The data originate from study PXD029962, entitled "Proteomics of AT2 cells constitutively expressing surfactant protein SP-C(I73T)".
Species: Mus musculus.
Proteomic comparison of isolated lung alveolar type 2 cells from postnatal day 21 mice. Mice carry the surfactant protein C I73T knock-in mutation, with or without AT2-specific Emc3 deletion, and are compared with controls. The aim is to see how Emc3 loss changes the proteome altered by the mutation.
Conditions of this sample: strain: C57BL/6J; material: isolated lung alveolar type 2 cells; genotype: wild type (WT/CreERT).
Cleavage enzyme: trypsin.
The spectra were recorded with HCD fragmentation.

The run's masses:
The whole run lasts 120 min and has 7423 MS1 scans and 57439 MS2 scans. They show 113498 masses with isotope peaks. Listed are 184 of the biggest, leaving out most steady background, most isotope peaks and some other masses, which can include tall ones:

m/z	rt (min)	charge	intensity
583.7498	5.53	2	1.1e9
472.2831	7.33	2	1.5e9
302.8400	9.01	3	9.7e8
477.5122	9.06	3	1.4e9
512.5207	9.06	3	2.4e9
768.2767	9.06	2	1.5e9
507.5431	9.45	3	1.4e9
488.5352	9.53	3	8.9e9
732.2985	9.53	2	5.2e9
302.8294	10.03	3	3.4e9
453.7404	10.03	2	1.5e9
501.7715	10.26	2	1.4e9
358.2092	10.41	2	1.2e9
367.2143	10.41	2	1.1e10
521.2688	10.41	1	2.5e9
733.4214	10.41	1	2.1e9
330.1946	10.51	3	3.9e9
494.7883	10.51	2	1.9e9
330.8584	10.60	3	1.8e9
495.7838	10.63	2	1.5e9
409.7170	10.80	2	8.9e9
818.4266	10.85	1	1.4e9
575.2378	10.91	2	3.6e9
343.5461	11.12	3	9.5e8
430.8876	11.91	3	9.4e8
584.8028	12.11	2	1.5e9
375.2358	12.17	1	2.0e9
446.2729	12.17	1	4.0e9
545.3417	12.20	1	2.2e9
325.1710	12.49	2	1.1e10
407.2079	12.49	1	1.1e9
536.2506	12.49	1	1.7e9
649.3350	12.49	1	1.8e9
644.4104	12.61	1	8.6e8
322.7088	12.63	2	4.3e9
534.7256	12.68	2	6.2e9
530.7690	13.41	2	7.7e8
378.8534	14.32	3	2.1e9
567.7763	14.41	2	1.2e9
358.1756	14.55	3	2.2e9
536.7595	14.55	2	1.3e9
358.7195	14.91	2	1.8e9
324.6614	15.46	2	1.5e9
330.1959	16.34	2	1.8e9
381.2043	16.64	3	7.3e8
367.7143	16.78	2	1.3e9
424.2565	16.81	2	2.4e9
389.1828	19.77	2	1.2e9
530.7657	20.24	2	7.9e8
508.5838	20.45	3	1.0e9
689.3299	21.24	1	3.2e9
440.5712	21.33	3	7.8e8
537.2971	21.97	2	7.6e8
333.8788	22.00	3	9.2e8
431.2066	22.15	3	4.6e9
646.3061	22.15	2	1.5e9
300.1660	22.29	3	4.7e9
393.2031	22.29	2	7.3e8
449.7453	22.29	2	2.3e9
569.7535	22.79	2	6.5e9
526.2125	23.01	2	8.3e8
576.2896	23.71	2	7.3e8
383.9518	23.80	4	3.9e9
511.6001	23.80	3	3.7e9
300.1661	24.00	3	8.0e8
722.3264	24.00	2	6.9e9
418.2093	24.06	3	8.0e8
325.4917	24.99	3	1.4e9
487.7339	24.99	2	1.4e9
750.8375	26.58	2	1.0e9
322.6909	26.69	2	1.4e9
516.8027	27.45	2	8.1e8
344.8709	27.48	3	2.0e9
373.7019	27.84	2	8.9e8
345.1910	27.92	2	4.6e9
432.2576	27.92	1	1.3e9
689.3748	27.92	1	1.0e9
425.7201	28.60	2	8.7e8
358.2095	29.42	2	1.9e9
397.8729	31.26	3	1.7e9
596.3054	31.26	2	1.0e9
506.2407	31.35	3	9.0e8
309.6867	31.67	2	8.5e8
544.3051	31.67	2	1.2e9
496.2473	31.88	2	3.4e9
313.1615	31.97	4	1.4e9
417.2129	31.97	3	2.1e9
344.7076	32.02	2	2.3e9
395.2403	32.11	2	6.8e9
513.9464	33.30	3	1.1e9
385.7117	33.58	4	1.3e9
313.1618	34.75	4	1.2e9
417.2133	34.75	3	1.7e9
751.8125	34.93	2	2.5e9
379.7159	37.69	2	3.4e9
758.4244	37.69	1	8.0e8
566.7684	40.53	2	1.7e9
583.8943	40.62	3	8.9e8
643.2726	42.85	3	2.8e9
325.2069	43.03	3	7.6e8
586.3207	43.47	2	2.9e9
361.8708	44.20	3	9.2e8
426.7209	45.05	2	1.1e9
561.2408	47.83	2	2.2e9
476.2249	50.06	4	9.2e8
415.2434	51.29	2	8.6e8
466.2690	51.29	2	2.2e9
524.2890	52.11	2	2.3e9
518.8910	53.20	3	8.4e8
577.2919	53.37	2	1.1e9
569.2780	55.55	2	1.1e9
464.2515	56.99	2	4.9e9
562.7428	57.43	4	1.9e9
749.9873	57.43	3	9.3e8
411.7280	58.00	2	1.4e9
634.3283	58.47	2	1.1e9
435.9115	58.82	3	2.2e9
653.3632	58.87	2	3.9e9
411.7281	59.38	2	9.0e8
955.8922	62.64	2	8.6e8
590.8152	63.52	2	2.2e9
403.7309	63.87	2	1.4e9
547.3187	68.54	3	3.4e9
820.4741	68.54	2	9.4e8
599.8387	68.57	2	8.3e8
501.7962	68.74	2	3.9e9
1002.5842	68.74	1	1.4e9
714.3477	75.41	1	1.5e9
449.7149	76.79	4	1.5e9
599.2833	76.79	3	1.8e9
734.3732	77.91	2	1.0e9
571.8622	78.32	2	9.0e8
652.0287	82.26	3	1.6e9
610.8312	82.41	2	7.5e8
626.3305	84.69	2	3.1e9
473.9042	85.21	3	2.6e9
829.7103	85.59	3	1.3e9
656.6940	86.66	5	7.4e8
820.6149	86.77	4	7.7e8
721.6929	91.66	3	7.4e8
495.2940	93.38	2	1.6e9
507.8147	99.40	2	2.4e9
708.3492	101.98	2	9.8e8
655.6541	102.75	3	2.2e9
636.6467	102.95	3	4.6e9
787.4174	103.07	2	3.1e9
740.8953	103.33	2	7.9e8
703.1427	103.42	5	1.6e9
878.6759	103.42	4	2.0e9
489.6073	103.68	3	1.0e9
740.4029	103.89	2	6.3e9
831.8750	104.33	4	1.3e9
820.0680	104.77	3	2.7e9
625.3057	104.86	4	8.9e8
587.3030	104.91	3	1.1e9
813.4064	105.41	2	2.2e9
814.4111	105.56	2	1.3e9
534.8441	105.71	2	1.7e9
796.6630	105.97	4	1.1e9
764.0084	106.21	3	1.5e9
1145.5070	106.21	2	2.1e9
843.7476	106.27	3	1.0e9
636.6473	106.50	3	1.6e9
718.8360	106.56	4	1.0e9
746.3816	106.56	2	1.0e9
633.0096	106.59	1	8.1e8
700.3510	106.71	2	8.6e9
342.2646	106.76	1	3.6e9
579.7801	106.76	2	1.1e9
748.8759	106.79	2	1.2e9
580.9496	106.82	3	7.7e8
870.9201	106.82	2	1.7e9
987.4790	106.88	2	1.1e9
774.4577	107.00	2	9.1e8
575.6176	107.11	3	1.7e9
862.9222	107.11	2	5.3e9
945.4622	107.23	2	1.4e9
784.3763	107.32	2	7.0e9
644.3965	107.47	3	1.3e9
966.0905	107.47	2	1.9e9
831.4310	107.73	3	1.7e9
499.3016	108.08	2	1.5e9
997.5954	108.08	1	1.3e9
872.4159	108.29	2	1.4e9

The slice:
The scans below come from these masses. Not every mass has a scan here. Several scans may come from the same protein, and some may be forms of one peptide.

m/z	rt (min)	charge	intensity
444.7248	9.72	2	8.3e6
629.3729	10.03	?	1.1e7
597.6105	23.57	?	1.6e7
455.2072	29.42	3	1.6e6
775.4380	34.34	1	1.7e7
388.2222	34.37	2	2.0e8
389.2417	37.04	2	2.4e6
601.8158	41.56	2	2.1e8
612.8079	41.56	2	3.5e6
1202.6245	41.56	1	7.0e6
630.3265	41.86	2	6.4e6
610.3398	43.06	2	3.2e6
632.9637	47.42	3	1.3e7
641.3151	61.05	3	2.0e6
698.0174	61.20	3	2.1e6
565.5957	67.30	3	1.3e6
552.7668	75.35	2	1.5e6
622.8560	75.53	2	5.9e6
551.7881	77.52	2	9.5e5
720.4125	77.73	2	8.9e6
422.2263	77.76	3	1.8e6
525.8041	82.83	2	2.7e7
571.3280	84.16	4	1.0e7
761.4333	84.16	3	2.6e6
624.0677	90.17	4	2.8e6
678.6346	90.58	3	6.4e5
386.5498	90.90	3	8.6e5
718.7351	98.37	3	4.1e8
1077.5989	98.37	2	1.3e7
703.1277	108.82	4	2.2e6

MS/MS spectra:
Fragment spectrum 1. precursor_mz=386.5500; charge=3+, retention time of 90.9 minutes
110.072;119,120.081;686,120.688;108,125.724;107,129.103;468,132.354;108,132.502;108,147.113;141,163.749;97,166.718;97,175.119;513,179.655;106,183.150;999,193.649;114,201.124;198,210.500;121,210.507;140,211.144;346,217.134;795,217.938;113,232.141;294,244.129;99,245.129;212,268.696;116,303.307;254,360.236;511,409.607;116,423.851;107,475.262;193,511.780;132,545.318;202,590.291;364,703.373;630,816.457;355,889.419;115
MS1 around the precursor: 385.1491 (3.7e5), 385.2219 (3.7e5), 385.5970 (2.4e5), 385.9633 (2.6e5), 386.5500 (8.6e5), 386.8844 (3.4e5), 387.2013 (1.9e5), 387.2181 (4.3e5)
Fragment ions:
120.08  imm F
175.12  y1
183.15  internal PI-CO
211.14  internal PI
217.13  a2
232.14  y2
244.13  internal DK
245.13  b2
360.24  y3
475.26  y4
590.29  y5
703.37  y6
816.46  y7
ID: PFPIIDDKGR [confident, 99%]

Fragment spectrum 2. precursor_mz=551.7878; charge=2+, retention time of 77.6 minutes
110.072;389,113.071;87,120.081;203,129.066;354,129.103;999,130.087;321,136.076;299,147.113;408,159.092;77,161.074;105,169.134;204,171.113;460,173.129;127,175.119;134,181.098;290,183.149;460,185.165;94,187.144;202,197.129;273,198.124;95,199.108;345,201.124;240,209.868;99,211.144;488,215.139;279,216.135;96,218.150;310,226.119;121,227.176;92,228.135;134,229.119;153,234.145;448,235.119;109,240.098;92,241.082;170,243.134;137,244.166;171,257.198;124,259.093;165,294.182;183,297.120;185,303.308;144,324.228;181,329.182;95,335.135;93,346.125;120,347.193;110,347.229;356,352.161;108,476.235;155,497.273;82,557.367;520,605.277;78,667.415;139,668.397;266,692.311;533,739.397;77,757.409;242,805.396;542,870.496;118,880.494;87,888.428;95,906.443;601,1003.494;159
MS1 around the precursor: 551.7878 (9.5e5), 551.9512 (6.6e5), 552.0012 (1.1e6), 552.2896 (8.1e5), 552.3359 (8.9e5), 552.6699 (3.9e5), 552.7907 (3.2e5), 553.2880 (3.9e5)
Fragment ions:
129.10  y1-H2O
130.09  y1-NH3
147.11  y1
169.13  a2
197.13  b2
201.12  y2-NH3
218.15  y2
329.18  y3-H2O
346.13  internal SEE
347.19  y3
476.24  y4
605.28  y5
692.31  y6
805.40  y7
888.43  y8-H2O
906.44  y8
1003.49  y9
ID: VPTLSEEEAK [confident, 99%]

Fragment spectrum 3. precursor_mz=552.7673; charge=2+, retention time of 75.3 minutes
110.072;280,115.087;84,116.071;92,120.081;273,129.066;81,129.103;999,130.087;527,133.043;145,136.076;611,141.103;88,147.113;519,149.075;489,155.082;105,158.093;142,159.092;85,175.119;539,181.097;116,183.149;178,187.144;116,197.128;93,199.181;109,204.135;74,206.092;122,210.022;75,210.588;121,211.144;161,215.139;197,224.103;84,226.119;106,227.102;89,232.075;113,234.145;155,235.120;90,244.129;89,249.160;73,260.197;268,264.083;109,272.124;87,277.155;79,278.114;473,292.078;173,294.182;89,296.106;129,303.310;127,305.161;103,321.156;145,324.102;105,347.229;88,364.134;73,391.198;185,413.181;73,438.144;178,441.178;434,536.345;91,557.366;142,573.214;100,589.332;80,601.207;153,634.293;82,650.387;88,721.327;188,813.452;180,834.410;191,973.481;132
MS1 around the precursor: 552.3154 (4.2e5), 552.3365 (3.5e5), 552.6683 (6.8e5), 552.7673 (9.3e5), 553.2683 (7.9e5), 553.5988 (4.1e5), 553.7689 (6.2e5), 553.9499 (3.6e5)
Fragment ions:
129.10  y1-H2O
130.09  y1-NH3
133.04  imm C(cam)
136.08  imm Y
147.11  y1
260.20  y2
264.08  a2
292.08  b2
391.20  internal NYL
438.14  internal C[Carbamidomethyl]YN
441.18  internal YNY
536.35  y4
601.21  internal C[Carbamidomethyl]YNY
650.39  y5
813.45  y6
973.48  y7
ID: MC[Carbamidomethyl]YNYLIK [confident, 99%]

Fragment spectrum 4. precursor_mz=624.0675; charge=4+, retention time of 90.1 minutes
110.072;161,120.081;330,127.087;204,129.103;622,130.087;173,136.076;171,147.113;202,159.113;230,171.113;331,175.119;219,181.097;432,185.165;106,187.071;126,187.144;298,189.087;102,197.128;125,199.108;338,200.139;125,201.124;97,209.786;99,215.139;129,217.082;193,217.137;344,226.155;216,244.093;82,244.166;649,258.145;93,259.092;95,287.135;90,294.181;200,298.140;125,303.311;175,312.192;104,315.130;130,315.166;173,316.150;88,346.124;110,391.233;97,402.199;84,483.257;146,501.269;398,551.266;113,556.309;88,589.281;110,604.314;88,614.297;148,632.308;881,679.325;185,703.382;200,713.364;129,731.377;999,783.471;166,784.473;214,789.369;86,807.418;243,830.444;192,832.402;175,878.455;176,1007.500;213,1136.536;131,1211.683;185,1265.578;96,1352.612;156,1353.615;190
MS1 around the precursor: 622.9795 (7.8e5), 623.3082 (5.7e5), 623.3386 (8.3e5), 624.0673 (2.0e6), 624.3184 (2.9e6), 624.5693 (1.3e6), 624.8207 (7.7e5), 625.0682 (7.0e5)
Fragment ions:
120.08  imm F
129.10  y1-H2O
130.09  y1-NH3
147.11  y1
171.11  internal PT-CO
181.10  internal PT-H2O
187.07  internal GE
187.14  internal TL-CO
189.09  internal ES-CO
197.13  internal VP
199.11  internal PT
200.14  internal AK
201.12  internal LS
215.14  internal TL
217.08  internal ES
226.16  y2-H2O
244.17  y2
259.09  internal EE
294.18  internal PTL-H2O
298.14  b3-NH3
312.19  internal PTL
315.17  b3
316.15  internal ESV
346.12  internal SEE
391.23  y3
402.20  b4
483.26  b5-H2O
501.27  b5
551.27  y4
604.31  a6
614.30  b6-H2O
632.31  b6
679.33  y5
703.38  a7
713.36  b7-H2O
731.38  b7
807.42  y6
830.44  b8
832.40  y14 2+
878.46  y7
1007.50  y8
1136.54  y9
1265.58  y10
1352.61  y11
1353.62  y11 iso1
ID: KGESVMVVPTLSEEEAKQC[Carbamidomethyl]FPK [confident, 99%]

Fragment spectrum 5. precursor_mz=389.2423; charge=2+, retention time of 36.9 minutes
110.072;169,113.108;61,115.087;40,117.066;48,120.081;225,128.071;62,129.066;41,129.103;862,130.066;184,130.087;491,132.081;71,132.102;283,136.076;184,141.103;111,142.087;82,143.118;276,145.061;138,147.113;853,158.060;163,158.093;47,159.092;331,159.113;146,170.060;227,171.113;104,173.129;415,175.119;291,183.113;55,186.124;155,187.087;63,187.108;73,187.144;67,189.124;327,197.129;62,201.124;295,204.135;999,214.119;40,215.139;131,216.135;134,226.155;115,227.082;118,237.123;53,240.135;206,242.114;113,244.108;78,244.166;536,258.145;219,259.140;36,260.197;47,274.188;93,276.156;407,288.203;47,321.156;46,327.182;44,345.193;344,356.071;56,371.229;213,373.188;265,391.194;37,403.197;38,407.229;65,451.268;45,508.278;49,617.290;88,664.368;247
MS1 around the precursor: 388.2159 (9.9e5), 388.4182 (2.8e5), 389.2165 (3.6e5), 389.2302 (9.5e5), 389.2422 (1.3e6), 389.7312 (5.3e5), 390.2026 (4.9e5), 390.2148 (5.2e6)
Fragment ions: -
ID: no peptide assigned

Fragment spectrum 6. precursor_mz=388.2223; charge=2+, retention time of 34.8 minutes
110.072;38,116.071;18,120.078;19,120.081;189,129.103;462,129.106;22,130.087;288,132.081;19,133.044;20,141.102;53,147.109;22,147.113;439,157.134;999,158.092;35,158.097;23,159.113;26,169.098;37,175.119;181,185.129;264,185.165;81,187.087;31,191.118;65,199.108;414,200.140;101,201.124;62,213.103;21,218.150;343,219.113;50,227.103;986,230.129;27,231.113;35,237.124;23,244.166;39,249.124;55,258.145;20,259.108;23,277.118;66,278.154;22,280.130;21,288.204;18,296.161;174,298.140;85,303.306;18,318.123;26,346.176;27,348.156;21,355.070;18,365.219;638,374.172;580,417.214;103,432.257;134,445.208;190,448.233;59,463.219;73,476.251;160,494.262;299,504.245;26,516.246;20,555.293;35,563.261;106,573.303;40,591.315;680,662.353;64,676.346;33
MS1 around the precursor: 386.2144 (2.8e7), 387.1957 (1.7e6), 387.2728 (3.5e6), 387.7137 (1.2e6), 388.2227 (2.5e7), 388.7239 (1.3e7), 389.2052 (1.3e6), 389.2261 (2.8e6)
Fragment ions:
120.08  imm F
129.10  y1-H2O
130.09  y1-NH3
141.10  internal AP-CO
147.11  y1
157.13  a2
169.10  internal AP
185.13  b2
191.12  internal FA-CO
199.11  internal PE-CO
200.14  y2-H2O
201.12  y2-NH3
218.15  y2
219.11  internal FA
227.10  internal PE
249.12  internal EF-CO
259.11  internal EF-H2O
277.12  internal EF
280.13  internal APE-H2O
296.16  y5 2+
298.14  internal APE
348.16  internal EFA
365.22  y3
374.17  internal PEF
445.21  internal APEF
476.25  y4-H2O
494.26  y4
573.30  y5-H2O
591.32  y5
662.35  y6
ID: LAPEFAK [confident, 99%]

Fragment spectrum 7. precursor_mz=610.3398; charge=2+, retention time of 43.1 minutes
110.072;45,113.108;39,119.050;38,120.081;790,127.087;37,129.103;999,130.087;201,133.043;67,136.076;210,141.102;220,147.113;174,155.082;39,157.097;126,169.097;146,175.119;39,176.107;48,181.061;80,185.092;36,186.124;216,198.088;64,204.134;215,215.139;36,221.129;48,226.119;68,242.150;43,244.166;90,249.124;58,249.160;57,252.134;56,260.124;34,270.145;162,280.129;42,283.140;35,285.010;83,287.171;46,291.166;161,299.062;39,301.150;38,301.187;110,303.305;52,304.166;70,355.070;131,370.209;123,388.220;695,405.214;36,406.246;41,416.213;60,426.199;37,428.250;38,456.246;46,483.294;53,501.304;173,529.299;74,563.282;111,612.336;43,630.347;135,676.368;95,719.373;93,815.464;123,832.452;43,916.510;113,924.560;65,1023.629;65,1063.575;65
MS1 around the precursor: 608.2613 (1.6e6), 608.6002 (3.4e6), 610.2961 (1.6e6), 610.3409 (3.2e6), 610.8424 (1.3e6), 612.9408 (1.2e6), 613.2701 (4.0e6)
Fragment ions:
120.08  imm F
129.10  a2
130.09  y1-NH3
147.11  y1
157.10  b2
185.09  internal PS
186.12  y2-H2O
204.13  y2
221.13  internal FT-CO
242.15  y5-H2O 2+
249.12  internal FT
287.17  internal TK[Carbamidomethyl]
291.17  y3
304.17  b3
370.21  y4-H2O
388.22  y4
405.21  b4
416.21  internal TK[Carbamidomethyl]E
428.25  internal K[Carbamidomethyl]EL
483.29  y5-H2O
501.30  y5
529.30  internal TK[Carbamidomethyl]EL
563.28  internal FTK[Carbamidomethyl]E
612.34  y6-H2O
630.35  y6
719.37  b6
815.46  y7
832.45  b7
916.51  y8
1063.58  y9
ID: GVFTK[Carbamidomethyl]ELPSGK [likely, 75%]; or another sequence or form [unlikely, 25%]

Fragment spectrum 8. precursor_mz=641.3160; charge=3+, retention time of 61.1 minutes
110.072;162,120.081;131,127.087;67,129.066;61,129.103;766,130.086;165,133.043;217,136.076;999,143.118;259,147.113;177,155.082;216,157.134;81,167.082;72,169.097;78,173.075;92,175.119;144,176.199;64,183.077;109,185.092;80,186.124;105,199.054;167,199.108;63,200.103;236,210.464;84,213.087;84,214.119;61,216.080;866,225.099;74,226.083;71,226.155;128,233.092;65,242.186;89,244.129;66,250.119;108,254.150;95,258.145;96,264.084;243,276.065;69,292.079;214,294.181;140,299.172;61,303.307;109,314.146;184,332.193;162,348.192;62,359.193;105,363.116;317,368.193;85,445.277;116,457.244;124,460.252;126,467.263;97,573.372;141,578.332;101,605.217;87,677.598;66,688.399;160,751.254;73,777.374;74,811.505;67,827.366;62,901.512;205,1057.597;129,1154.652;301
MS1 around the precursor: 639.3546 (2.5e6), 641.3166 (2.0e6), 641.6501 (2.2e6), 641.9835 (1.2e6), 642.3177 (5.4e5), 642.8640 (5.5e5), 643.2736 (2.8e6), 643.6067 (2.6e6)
Fragment ions:
129.10  y1-H2O
130.09  y1-NH3
133.04  a1
136.08  imm Y
147.11  y1
254.15  internal PGV
258.15  y2-NH3
264.08  a2
292.08  b2
299.17  internal LGQ
314.15  internal AQN
332.19  y3
363.12  b3
368.19  internal PGVN
445.28  y4
457.24  internal NVDK
467.26  internal PGVNV
573.37  y5
605.22  b5
688.40  y6
751.25  b6-NH3
901.51  y8
1057.60  y10
1154.65  y11
ID: C[Carbamidomethyl]MAQNYPGVNVDKLGQK [confident, 99%]

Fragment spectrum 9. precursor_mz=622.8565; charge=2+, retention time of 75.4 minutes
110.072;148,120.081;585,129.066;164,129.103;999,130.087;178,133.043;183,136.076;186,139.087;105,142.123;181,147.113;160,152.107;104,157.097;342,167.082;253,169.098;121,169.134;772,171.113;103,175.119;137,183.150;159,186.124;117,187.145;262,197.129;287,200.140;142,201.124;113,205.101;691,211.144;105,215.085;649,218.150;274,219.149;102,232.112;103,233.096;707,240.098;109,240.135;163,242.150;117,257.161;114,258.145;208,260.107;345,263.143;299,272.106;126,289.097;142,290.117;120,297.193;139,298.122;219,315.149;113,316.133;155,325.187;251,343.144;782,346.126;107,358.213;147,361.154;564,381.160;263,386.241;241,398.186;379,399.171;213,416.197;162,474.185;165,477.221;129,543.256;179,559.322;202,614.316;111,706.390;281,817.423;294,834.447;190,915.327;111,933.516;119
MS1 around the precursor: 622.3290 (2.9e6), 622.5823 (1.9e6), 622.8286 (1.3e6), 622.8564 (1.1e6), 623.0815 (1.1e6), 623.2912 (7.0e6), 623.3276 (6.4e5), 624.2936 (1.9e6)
Fragment ions:
120.08  imm F
129.10  y1-H2O
130.09  y1-NH3
147.11  y1
187.15  a2
197.13  b2-H2O
257.16  y2-H2O
258.15  y2-NH3
559.32  y5
706.39  y6
817.42  y7-NH3
834.45  y7
933.52  y8
ID: LTPVQFGNLQK [confident, 99%]

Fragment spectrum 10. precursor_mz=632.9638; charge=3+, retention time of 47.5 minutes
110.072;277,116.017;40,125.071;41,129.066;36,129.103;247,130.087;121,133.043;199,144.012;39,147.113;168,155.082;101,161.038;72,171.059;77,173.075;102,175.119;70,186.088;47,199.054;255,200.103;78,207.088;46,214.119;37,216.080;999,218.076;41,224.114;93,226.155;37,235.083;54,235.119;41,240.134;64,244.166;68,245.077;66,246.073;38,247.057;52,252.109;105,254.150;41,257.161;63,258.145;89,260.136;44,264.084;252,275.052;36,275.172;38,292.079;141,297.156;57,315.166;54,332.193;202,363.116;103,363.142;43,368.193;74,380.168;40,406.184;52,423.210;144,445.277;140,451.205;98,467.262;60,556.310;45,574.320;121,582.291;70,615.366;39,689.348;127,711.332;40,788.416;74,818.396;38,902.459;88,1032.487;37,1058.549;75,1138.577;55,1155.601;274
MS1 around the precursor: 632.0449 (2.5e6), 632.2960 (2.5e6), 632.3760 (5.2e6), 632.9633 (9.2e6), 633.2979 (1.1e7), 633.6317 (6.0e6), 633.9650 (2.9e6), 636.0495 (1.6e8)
Fragment ions:
110.07  imm H
129.10  y1-H2O
130.09  y1-NH3
133.04  a1
147.11  y1
155.08  internal PG
186.09  internal GQ
200.10  internal AQ
214.12  internal VN
224.11  internal NH-CO
235.12  internal HP
245.08  internal DE
252.11  internal NH
254.15  internal PGV
257.16  y2-H2O
258.15  y2-NH3
264.08  a2
275.17  y2
292.08  b2
315.17  y3-NH3
332.19  y3
363.12  b3
368.19  internal PGVN
380.17  internal QNH
406.18  internal NHPG
445.28  y4
451.21  internal AQNH
467.26  internal PGVNV
556.31  y5-H2O
574.32  y5
582.29  internal PGVNVD
689.35  y6
788.42  y7
902.46  y8
1058.55  y10
1138.58  y11-NH3
1155.60  y11
ID: C[Carbamidomethyl]MAQNHPGVNVDELGQK [confident, 99%]

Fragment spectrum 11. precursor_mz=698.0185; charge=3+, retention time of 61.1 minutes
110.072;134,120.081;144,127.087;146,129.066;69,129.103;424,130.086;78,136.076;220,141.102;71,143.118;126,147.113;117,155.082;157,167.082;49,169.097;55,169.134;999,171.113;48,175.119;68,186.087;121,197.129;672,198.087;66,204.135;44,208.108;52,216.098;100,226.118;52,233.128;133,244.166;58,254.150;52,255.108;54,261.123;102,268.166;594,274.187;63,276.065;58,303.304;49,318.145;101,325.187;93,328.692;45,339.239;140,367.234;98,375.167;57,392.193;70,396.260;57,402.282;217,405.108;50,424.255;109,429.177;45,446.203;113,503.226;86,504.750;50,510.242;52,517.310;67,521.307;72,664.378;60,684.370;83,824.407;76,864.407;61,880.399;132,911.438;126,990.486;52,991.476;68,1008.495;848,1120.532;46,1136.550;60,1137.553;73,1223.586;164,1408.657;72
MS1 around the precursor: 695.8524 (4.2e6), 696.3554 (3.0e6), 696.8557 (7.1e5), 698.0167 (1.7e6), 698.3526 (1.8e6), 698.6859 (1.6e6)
Fragment ions:
120.08  imm F
127.09  internal GP-CO
129.10  y1-H2O
130.09  y1-NH3
136.08  imm Y
143.12  internal VA-CO
147.11  y1
155.08  internal GP
169.13  a2
171.11  internal VA
186.09  internal GQ
197.13  b2
198.09  internal QS-H2O
216.10  internal QS
226.12  internal QP
233.13  internal PY-CO
254.15  internal VGP
261.12  internal PY
268.17  b3
318.15  internal GPY
325.19  internal AVGP
339.24  a4
367.23  b4
375.17  internal GPYG
396.26  a5
402.28  y3
424.26  b5
446.20  internal PYGQ
504.75  y8 2+
517.31  y4
521.31  b6
664.38  y5
684.37  b7
824.41  y6
911.44  y7
990.49  y8-H2O
1008.50  y8
1136.55  y9
1137.55  y9 iso1
1223.59  y10
1408.66  y12
ID: PVAVGPYGQSQPSC[Carbamidomethyl]FDRVK [confident, 99%]

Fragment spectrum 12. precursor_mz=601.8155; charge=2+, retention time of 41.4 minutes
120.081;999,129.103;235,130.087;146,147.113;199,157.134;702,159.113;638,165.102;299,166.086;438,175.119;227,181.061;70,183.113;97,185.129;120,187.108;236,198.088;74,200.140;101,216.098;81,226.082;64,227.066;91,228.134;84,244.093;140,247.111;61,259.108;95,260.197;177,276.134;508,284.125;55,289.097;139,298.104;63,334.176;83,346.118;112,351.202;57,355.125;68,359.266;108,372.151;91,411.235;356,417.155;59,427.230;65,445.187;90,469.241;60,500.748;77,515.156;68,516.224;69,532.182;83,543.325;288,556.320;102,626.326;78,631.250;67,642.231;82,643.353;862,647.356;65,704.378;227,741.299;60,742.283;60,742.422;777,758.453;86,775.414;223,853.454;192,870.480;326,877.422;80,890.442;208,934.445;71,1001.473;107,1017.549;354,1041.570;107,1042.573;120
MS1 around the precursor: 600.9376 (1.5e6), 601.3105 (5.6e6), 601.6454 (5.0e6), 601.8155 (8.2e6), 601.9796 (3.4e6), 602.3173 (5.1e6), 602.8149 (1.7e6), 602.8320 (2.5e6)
Fragment ions:
129.10  y1-H2O
130.09  y1-NH3
147.11  y1
157.13  a2
185.13  b2
260.20  y2
359.27  y3
500.75  y9-H2O 2+
647.36  y5
704.38  y6
775.41  y7
890.44  y8
1001.47  y9-NH3
ID: AIQDAGC[Carbamidomethyl]QVLK [confident, 99%]

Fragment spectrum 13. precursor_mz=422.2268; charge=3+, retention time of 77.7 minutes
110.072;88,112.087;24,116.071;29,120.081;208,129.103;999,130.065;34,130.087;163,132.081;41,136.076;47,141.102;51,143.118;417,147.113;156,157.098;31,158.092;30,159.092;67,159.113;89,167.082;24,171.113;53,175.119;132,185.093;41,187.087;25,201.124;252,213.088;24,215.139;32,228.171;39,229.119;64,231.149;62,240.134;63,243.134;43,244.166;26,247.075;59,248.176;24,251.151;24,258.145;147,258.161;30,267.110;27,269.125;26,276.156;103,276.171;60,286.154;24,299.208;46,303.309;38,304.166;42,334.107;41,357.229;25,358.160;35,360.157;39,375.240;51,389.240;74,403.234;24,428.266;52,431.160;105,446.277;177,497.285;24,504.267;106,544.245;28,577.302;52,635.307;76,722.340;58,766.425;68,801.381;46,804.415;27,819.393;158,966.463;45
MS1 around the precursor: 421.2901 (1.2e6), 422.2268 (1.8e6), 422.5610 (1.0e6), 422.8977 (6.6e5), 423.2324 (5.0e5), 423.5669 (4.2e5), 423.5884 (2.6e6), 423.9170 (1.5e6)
Fragment ions:
120.08  imm F
129.10  y1-H2O
130.09  y1-NH3
141.10  b3-H2O 2+
143.12  a2
147.11  y1
157.10  internal PS-CO
167.08  internal PS-H2O
171.11  b2
185.09  internal PS
201.12  internal DL-CO
215.14  internal LE-CO
228.17  internal VK
229.12  internal DL
243.13  internal LE
247.08  internal MD
248.18  internal KF-CO
258.15  y2-H2O
276.16  y2
276.17  internal KF
299.21  b3
334.11  internal SMD
358.16  internal DLE
360.16  internal MDL
375.24  internal VKF
389.24  y3
428.27  b4-H2O
431.16  internal PSMD
446.28  b4
504.27  y4
544.25  internal PSMDL
635.31  y5
722.34  y6
801.38  y7-H2O
819.39  y7
966.46  y8
ID: AVKFPSMDLEK [confident, 99%]

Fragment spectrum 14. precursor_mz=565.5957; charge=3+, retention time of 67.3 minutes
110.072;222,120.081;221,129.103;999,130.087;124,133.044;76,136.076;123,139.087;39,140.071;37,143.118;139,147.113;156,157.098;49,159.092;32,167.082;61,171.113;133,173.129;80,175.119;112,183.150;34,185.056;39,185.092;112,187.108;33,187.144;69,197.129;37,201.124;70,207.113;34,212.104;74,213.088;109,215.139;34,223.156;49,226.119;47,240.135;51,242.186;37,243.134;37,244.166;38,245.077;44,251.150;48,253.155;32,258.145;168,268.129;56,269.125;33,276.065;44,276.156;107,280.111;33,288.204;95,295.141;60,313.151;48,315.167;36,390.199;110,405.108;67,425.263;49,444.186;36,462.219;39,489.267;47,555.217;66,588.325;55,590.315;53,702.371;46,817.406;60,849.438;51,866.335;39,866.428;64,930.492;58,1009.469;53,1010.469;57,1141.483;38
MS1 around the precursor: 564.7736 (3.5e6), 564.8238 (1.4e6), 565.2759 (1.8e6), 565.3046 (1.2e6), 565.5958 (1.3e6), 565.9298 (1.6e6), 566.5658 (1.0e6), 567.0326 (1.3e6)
Fragment ions:
110.07  imm H
120.08  imm F
133.04  imm C(cam)
136.08  imm Y
175.12  y1
288.20  y2
425.26  y3
555.22  b5-H2O
588.33  y4
702.37  y5
849.44  y6
1009.47  y7
1010.47  y7 iso1
ID: QSDNQIC[Carbamidomethyl]FNYHIR [confident, 99%]

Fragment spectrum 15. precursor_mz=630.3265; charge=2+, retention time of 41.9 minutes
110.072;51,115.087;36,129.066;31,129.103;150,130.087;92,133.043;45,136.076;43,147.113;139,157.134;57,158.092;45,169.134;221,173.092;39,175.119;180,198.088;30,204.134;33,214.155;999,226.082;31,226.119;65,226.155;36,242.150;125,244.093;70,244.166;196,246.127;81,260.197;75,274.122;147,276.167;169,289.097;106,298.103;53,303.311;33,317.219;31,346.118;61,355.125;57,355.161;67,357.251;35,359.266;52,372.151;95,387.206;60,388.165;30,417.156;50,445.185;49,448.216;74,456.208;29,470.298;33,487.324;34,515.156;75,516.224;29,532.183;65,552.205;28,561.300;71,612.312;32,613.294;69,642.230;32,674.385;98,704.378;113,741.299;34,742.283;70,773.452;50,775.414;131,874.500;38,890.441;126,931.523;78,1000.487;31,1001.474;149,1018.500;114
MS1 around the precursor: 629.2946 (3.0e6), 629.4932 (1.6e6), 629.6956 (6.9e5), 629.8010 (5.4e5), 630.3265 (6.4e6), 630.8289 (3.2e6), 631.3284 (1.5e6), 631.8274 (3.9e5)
Compared with scan 12, this peptide measures about 57.02 Da heavier. Shared peaks include scan 12's y1, y2, y3, y6, y7 and y8. Moved by the same mass: scan 12's b2 to 242.15.
Fragment ions:
129.07  b1
129.10  y1-H2O
130.09  y1-NH3
133.04  imm C(cam)
147.11  y1
214.16  a2
242.15  b2
244.09  internal QD
260.20  y2
289.10  internal C[Carbamidomethyl]Q
346.12  internal GC[Carbamidomethyl]Q
359.27  y3
372.15  internal QDAG
388.17  internal C[Carbamidomethyl]QV
417.16  internal AGC[Carbamidomethyl]Q
445.19  internal GC[Carbamidomethyl]QV
470.30  y4-NH3
487.32  y4
613.29  b6
704.38  y6
775.41  y7
890.44  y8
1000.49  y9-H2O
1001.47  y9-NH3
1018.50  y9
ID: [Carbamidomethyl]-AIQDAGC[Carbamidomethyl]QVLK [probable, 85%]; or another sequence or form [unlikely, 15%]

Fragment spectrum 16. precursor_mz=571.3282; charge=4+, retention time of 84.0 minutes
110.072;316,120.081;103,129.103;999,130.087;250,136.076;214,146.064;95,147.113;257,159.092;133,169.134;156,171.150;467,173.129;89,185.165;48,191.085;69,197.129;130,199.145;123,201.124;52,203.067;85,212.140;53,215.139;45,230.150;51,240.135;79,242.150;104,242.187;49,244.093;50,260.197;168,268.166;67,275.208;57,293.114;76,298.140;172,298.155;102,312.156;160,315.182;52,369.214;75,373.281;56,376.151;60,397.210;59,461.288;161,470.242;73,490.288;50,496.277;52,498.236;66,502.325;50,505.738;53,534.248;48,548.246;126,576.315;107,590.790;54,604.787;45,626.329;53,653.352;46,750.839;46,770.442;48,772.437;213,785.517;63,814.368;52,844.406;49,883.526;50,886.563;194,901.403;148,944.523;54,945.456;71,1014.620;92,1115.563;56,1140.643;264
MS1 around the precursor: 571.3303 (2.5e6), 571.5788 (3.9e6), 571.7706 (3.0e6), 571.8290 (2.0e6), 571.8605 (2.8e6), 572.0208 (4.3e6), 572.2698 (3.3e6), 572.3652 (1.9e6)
Fragment ions:
129.10  y1-H2O
130.09  y1-NH3
147.11  y1
159.09  imm W
171.15  a2
199.15  b2
268.17  internal PVA
275.21  y2
312.16  internal PVD
369.21  internal PVAT
461.29  y3
496.28  b5-H2O
498.24  internal PVDW
576.32  y4
626.33  internal PVDWK
772.44  y6
944.52  y8
1140.64  y10
ID: VVDSLQLTGTKPVATPVDWKK [probable, 90%]

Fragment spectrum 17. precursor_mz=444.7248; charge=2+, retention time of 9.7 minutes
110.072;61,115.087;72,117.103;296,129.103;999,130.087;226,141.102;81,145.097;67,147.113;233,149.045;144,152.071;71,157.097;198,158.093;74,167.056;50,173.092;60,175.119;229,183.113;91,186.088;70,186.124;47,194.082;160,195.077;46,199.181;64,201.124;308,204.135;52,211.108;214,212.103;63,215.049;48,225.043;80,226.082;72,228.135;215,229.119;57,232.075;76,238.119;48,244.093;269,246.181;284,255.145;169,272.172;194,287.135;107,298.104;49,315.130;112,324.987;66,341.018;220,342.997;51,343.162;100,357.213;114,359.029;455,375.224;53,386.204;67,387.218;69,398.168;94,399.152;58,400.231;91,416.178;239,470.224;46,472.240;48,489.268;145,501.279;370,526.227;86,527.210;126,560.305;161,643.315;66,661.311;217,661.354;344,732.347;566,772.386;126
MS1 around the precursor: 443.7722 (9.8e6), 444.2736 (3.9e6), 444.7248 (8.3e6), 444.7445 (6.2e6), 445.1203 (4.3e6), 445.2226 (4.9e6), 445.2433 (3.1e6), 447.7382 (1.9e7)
Fragment ions:
129.10  a2
157.10  b2
158.09  y1-NH3
175.12  y1
228.14  b3
255.15  y2-NH3
272.17  y2
400.23  y3
501.28  y4
661.31  y5
732.35  y6
ID: GVAC[Carbamidomethyl]TQPR [confident, 99%]

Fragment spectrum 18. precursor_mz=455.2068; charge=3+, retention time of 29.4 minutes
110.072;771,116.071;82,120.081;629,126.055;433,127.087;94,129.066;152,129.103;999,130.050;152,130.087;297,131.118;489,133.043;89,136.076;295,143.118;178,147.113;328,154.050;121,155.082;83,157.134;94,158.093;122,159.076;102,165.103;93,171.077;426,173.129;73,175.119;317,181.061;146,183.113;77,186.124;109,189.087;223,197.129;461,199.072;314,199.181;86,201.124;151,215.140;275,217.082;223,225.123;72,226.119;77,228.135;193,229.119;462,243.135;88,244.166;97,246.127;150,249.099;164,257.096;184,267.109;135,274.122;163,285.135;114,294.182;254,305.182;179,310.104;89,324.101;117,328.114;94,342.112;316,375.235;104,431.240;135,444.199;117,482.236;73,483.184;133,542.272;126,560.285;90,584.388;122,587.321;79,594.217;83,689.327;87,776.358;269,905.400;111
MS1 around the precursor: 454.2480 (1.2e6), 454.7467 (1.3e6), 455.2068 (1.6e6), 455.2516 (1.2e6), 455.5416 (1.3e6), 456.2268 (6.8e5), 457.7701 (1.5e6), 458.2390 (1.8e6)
Fragment ions:
110.07  imm H
120.08  imm F
129.10  y1-H2O
130.09  y1-NH3
147.11  y1
189.09  a2
199.07  b2-H2O
217.08  b2
294.18  y2
328.11  b3-H2O
431.24  y3
444.20  y7-H2O 2+
483.18  internal SEEH
542.27  y4-H2O
560.29  y4
689.33  y5
776.36  y6
905.40  y7
ID: ESEIESEEHFK [confident, 99%]

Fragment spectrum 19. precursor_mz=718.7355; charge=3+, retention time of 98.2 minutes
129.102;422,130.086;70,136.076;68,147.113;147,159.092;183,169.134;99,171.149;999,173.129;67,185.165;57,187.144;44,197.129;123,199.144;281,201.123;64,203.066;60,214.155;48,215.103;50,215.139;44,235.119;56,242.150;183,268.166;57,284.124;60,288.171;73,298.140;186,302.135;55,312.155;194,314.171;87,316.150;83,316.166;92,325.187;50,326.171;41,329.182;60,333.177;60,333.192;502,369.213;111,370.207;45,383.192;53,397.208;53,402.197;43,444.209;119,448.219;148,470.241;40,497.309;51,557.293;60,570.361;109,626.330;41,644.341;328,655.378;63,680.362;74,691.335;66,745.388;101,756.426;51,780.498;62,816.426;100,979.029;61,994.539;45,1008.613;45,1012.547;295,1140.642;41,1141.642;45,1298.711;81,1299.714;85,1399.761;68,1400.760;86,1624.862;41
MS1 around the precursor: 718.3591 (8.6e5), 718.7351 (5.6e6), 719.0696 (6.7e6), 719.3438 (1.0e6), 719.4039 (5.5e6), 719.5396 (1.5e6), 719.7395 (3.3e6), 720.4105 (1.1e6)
Compared with scan 16, the neutral mass is about 128.10 Da lighter. The peaks in common include scan 16's b2 and y1. Shifted by that mass: that scan's y3 to 333.19 (y2 here), y4 to 448.22 (y3 here), y6 to 644.34 (y5 here), y8 to 816.43 (y7 here), y10 to 1012.55 (y9 here).
Fragment ions:
129.10  y1-H2O
130.09  y1-NH3
147.11  y1
159.09  imm W
169.13  internal PV-CO
171.15  a2
173.13  internal SL-CO
187.14  internal LT-CO
197.13  internal PV
199.14  b2
201.12  internal SL
203.07  internal DS
214.16  internal LQ-CO
215.10  internal VD
215.14  internal LT
242.15  internal LQ
268.17  internal PVA
284.12  internal VDS-H2O
298.14  internal DSL-H2O
302.14  internal VDS
312.16  internal PVD
314.17  b3
316.15  internal DSL
316.17  y2-NH3
329.18  internal SLQ
333.19  y2
369.21  internal PVAT
383.19  b4-H2O
444.21  internal DSLQ
448.22  y3
626.33  y5-H2O
644.34  y5
745.39  y6
816.43  y7
994.54  y9-H2O
1012.55  y9
1140.64  y10
1141.64  y10 iso1
1298.71  y12
1299.71  y12 iso1
1399.76  y13
1400.76  y13 iso1
ID: VVDSLQLTGTKPVATPVDWK [confident, 99%]

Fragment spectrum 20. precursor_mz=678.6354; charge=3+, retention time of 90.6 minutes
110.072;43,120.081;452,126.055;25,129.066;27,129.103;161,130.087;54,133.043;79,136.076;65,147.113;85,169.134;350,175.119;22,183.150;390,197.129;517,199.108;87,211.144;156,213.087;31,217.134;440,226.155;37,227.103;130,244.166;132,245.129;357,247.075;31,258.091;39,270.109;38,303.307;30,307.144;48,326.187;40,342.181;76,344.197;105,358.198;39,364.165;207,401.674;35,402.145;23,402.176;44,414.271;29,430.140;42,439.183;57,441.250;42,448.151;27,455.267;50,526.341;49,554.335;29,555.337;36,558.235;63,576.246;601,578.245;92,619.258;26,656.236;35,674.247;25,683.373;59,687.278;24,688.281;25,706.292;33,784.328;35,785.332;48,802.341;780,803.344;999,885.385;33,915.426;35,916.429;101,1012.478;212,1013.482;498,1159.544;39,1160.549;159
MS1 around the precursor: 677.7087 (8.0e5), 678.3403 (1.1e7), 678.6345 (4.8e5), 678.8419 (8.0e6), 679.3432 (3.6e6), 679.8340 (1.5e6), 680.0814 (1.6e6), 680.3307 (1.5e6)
Fragment ions:
129.10  y1-H2O
130.09  y1-NH3
133.04  imm C(cam)
147.11  y1
226.16  y2-H2O
244.17  y2
247.08  b2
414.27  y4
619.26  b5
683.37  y7
688.28  b6-H2O
706.29  b6
ID: MDIC[Carbamidomethyl]VSEC[Carbamidomethyl]PC[Carbamidomethyl]VGPDGLPK [probable, 90%]
Another precursor seems to contribute: VPFPIPEPDGC[Carbamidomethyl]K, 2+, precursor 678.34. Ions: b2 197.13, y2 307.14, b3 344.20, y3 364.17, b4 441.25, b5 554.34, y5 576.25, y7 802.34, y8 915.43, y9 1012.48, y10 1159.54

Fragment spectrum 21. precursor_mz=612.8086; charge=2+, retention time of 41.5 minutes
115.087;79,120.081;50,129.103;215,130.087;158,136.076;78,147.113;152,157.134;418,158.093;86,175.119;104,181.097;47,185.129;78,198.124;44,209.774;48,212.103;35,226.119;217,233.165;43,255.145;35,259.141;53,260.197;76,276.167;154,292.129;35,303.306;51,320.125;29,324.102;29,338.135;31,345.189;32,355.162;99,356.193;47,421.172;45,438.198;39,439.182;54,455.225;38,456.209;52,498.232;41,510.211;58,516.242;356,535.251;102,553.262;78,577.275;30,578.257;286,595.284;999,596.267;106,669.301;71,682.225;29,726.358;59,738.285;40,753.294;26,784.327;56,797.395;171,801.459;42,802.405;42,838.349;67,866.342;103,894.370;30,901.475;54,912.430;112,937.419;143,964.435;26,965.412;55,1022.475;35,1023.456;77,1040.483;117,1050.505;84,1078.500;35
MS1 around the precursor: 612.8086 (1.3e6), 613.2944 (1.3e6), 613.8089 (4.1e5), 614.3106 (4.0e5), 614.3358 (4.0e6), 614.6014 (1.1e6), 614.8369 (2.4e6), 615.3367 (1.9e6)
Fragment ions: -
ID: unassigned

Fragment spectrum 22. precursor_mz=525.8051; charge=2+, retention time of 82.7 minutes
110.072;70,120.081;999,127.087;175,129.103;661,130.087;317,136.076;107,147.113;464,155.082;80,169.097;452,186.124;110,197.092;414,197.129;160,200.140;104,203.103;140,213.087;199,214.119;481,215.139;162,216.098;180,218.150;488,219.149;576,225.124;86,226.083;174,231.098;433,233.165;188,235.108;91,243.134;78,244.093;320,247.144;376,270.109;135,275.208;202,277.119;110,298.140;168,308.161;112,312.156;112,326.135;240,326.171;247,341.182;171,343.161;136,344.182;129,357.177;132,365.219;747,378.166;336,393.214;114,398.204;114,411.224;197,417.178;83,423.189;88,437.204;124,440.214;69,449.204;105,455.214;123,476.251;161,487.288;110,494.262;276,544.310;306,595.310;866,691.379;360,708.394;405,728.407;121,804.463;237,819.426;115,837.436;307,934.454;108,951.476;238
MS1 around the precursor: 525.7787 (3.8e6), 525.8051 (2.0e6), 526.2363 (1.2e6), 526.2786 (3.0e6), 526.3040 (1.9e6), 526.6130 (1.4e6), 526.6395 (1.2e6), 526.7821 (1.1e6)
Fragment ions:
120.08  imm F
129.10  y1-H2O
130.09  y1-NH3
147.11  y1
219.15  a2
247.14  b2
270.11  internal GPD
275.21  y2
341.18  internal PDK
398.20  internal GPDK
417.18  internal FGPD
487.29  y4
544.31  y5
691.38  y6
804.46  y7
ID: VFIFGPDKK [confident, 99%]

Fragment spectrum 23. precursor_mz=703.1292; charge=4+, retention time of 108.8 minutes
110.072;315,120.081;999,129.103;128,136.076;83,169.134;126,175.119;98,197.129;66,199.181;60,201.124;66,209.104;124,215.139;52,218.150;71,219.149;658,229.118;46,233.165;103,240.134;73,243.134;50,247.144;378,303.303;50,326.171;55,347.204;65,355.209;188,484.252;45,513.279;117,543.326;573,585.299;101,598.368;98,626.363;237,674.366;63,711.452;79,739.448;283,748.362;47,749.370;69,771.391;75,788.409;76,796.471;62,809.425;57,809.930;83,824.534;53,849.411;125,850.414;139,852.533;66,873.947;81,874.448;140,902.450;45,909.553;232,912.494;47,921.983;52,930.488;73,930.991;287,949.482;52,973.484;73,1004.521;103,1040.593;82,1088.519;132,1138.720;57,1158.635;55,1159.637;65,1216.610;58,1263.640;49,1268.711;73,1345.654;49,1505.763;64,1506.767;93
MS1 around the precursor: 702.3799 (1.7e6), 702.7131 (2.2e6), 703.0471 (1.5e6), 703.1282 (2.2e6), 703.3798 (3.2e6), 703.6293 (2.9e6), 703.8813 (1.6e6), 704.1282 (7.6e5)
Fragment ions:
175.12  y1
326.17  internal LDP
347.20  y3
513.28  b5
543.33  y5
598.37  a6
626.36  b6
674.37  y6
711.45  a7
739.45  b7
771.39  y14 2+
788.41  y7
824.53  a8
852.53  b8
902.45  y8
909.55  b9
973.48  y9
1040.59  b10
1088.52  y10
1216.61  y11
1268.71  b12
1345.65  y12
ID: GRDLAILLGMLDPVEKDANNMPVTAR [probable, 90%]

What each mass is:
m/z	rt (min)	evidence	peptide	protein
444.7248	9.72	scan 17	GVAC[Carbamidomethyl]TQPR	Dhx15
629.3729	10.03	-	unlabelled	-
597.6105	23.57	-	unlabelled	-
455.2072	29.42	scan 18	ESEIESEEHFK	Ccdc39
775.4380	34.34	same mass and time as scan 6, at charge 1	LAPEFAK	Prdx6
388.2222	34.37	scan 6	LAPEFAK	Prdx6
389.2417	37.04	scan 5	unlabelled	-
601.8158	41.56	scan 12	AIQDAGC[Carbamidomethyl]QVLK	Inmt
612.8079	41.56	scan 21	unlabelled	-
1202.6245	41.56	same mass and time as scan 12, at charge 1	AIQDAGC[Carbamidomethyl]QVLK	Inmt
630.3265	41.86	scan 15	[Carbamidomethyl]-AIQDAGC[Carbamidomethyl]QVLK	Inmt
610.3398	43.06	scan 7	GVFTK[Carbamidomethyl]ELPSGK (uncertain)	Prdx6, if the peptide is right
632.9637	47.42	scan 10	C[Carbamidomethyl]MAQNHPGVNVDELGQK	Muc5b
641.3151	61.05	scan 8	C[Carbamidomethyl]MAQNYPGVNVDKLGQK	Muc5b
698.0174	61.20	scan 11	PVAVGPYGQSQPSC[Carbamidomethyl]FDRVK	Romo1
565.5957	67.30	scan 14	QSDNQIC[Carbamidomethyl]FNYHIR	Muc5b
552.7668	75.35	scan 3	MC[Carbamidomethyl]YNYLIK	Muc5b
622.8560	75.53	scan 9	LTPVQFGNLQK	Muc5b
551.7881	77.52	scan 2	VPTLSEEEAK	Prdx6
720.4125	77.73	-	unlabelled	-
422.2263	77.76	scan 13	AVKFPSMDLEK	Muc5b
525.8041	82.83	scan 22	VFIFGPDKK	Prdx6
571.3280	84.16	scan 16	VVDSLQLTGTKPVATPVDWKK	Prdx6
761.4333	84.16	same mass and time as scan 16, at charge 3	VVDSLQLTGTKPVATPVDWKK	Prdx6
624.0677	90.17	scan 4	KGESVMVVPTLSEEEAKQC[Carbamidomethyl]FPK	Prdx6
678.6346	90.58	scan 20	MDIC[Carbamidomethyl]VSEC[Carbamidomethyl]PC[Carbamidomethyl]VGPDGLPK	Muc5b
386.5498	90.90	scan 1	PFPIIDDKGR	Prdx6
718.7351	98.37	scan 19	VVDSLQLTGTKPVATPVDWK	Prdx6
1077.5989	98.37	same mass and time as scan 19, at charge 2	VVDSLQLTGTKPVATPVDWK	Prdx6
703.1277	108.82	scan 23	GRDLAILLGMLDPVEKDANNMPVTAR	a variant or close relative of Prdx6

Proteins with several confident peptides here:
- Scans 1, 2, 4, 6, 16, 19, 22 and 23: 8 peptides of Peroxiredoxin-6 (Prdx6, O08709) or of its close relatives. Scan 7 may belong here too.
- Scans 3, 8, 9, 10, 13, 14 and 20: 7 peptides of Mucin-2 (Muc5b, E9Q5I3). These scans cover residues 230-240, 1388-1398, 1615-1631, 1653-1660, 1911-1927, 2761-2773 and 4452-4469 of its 4800 residues.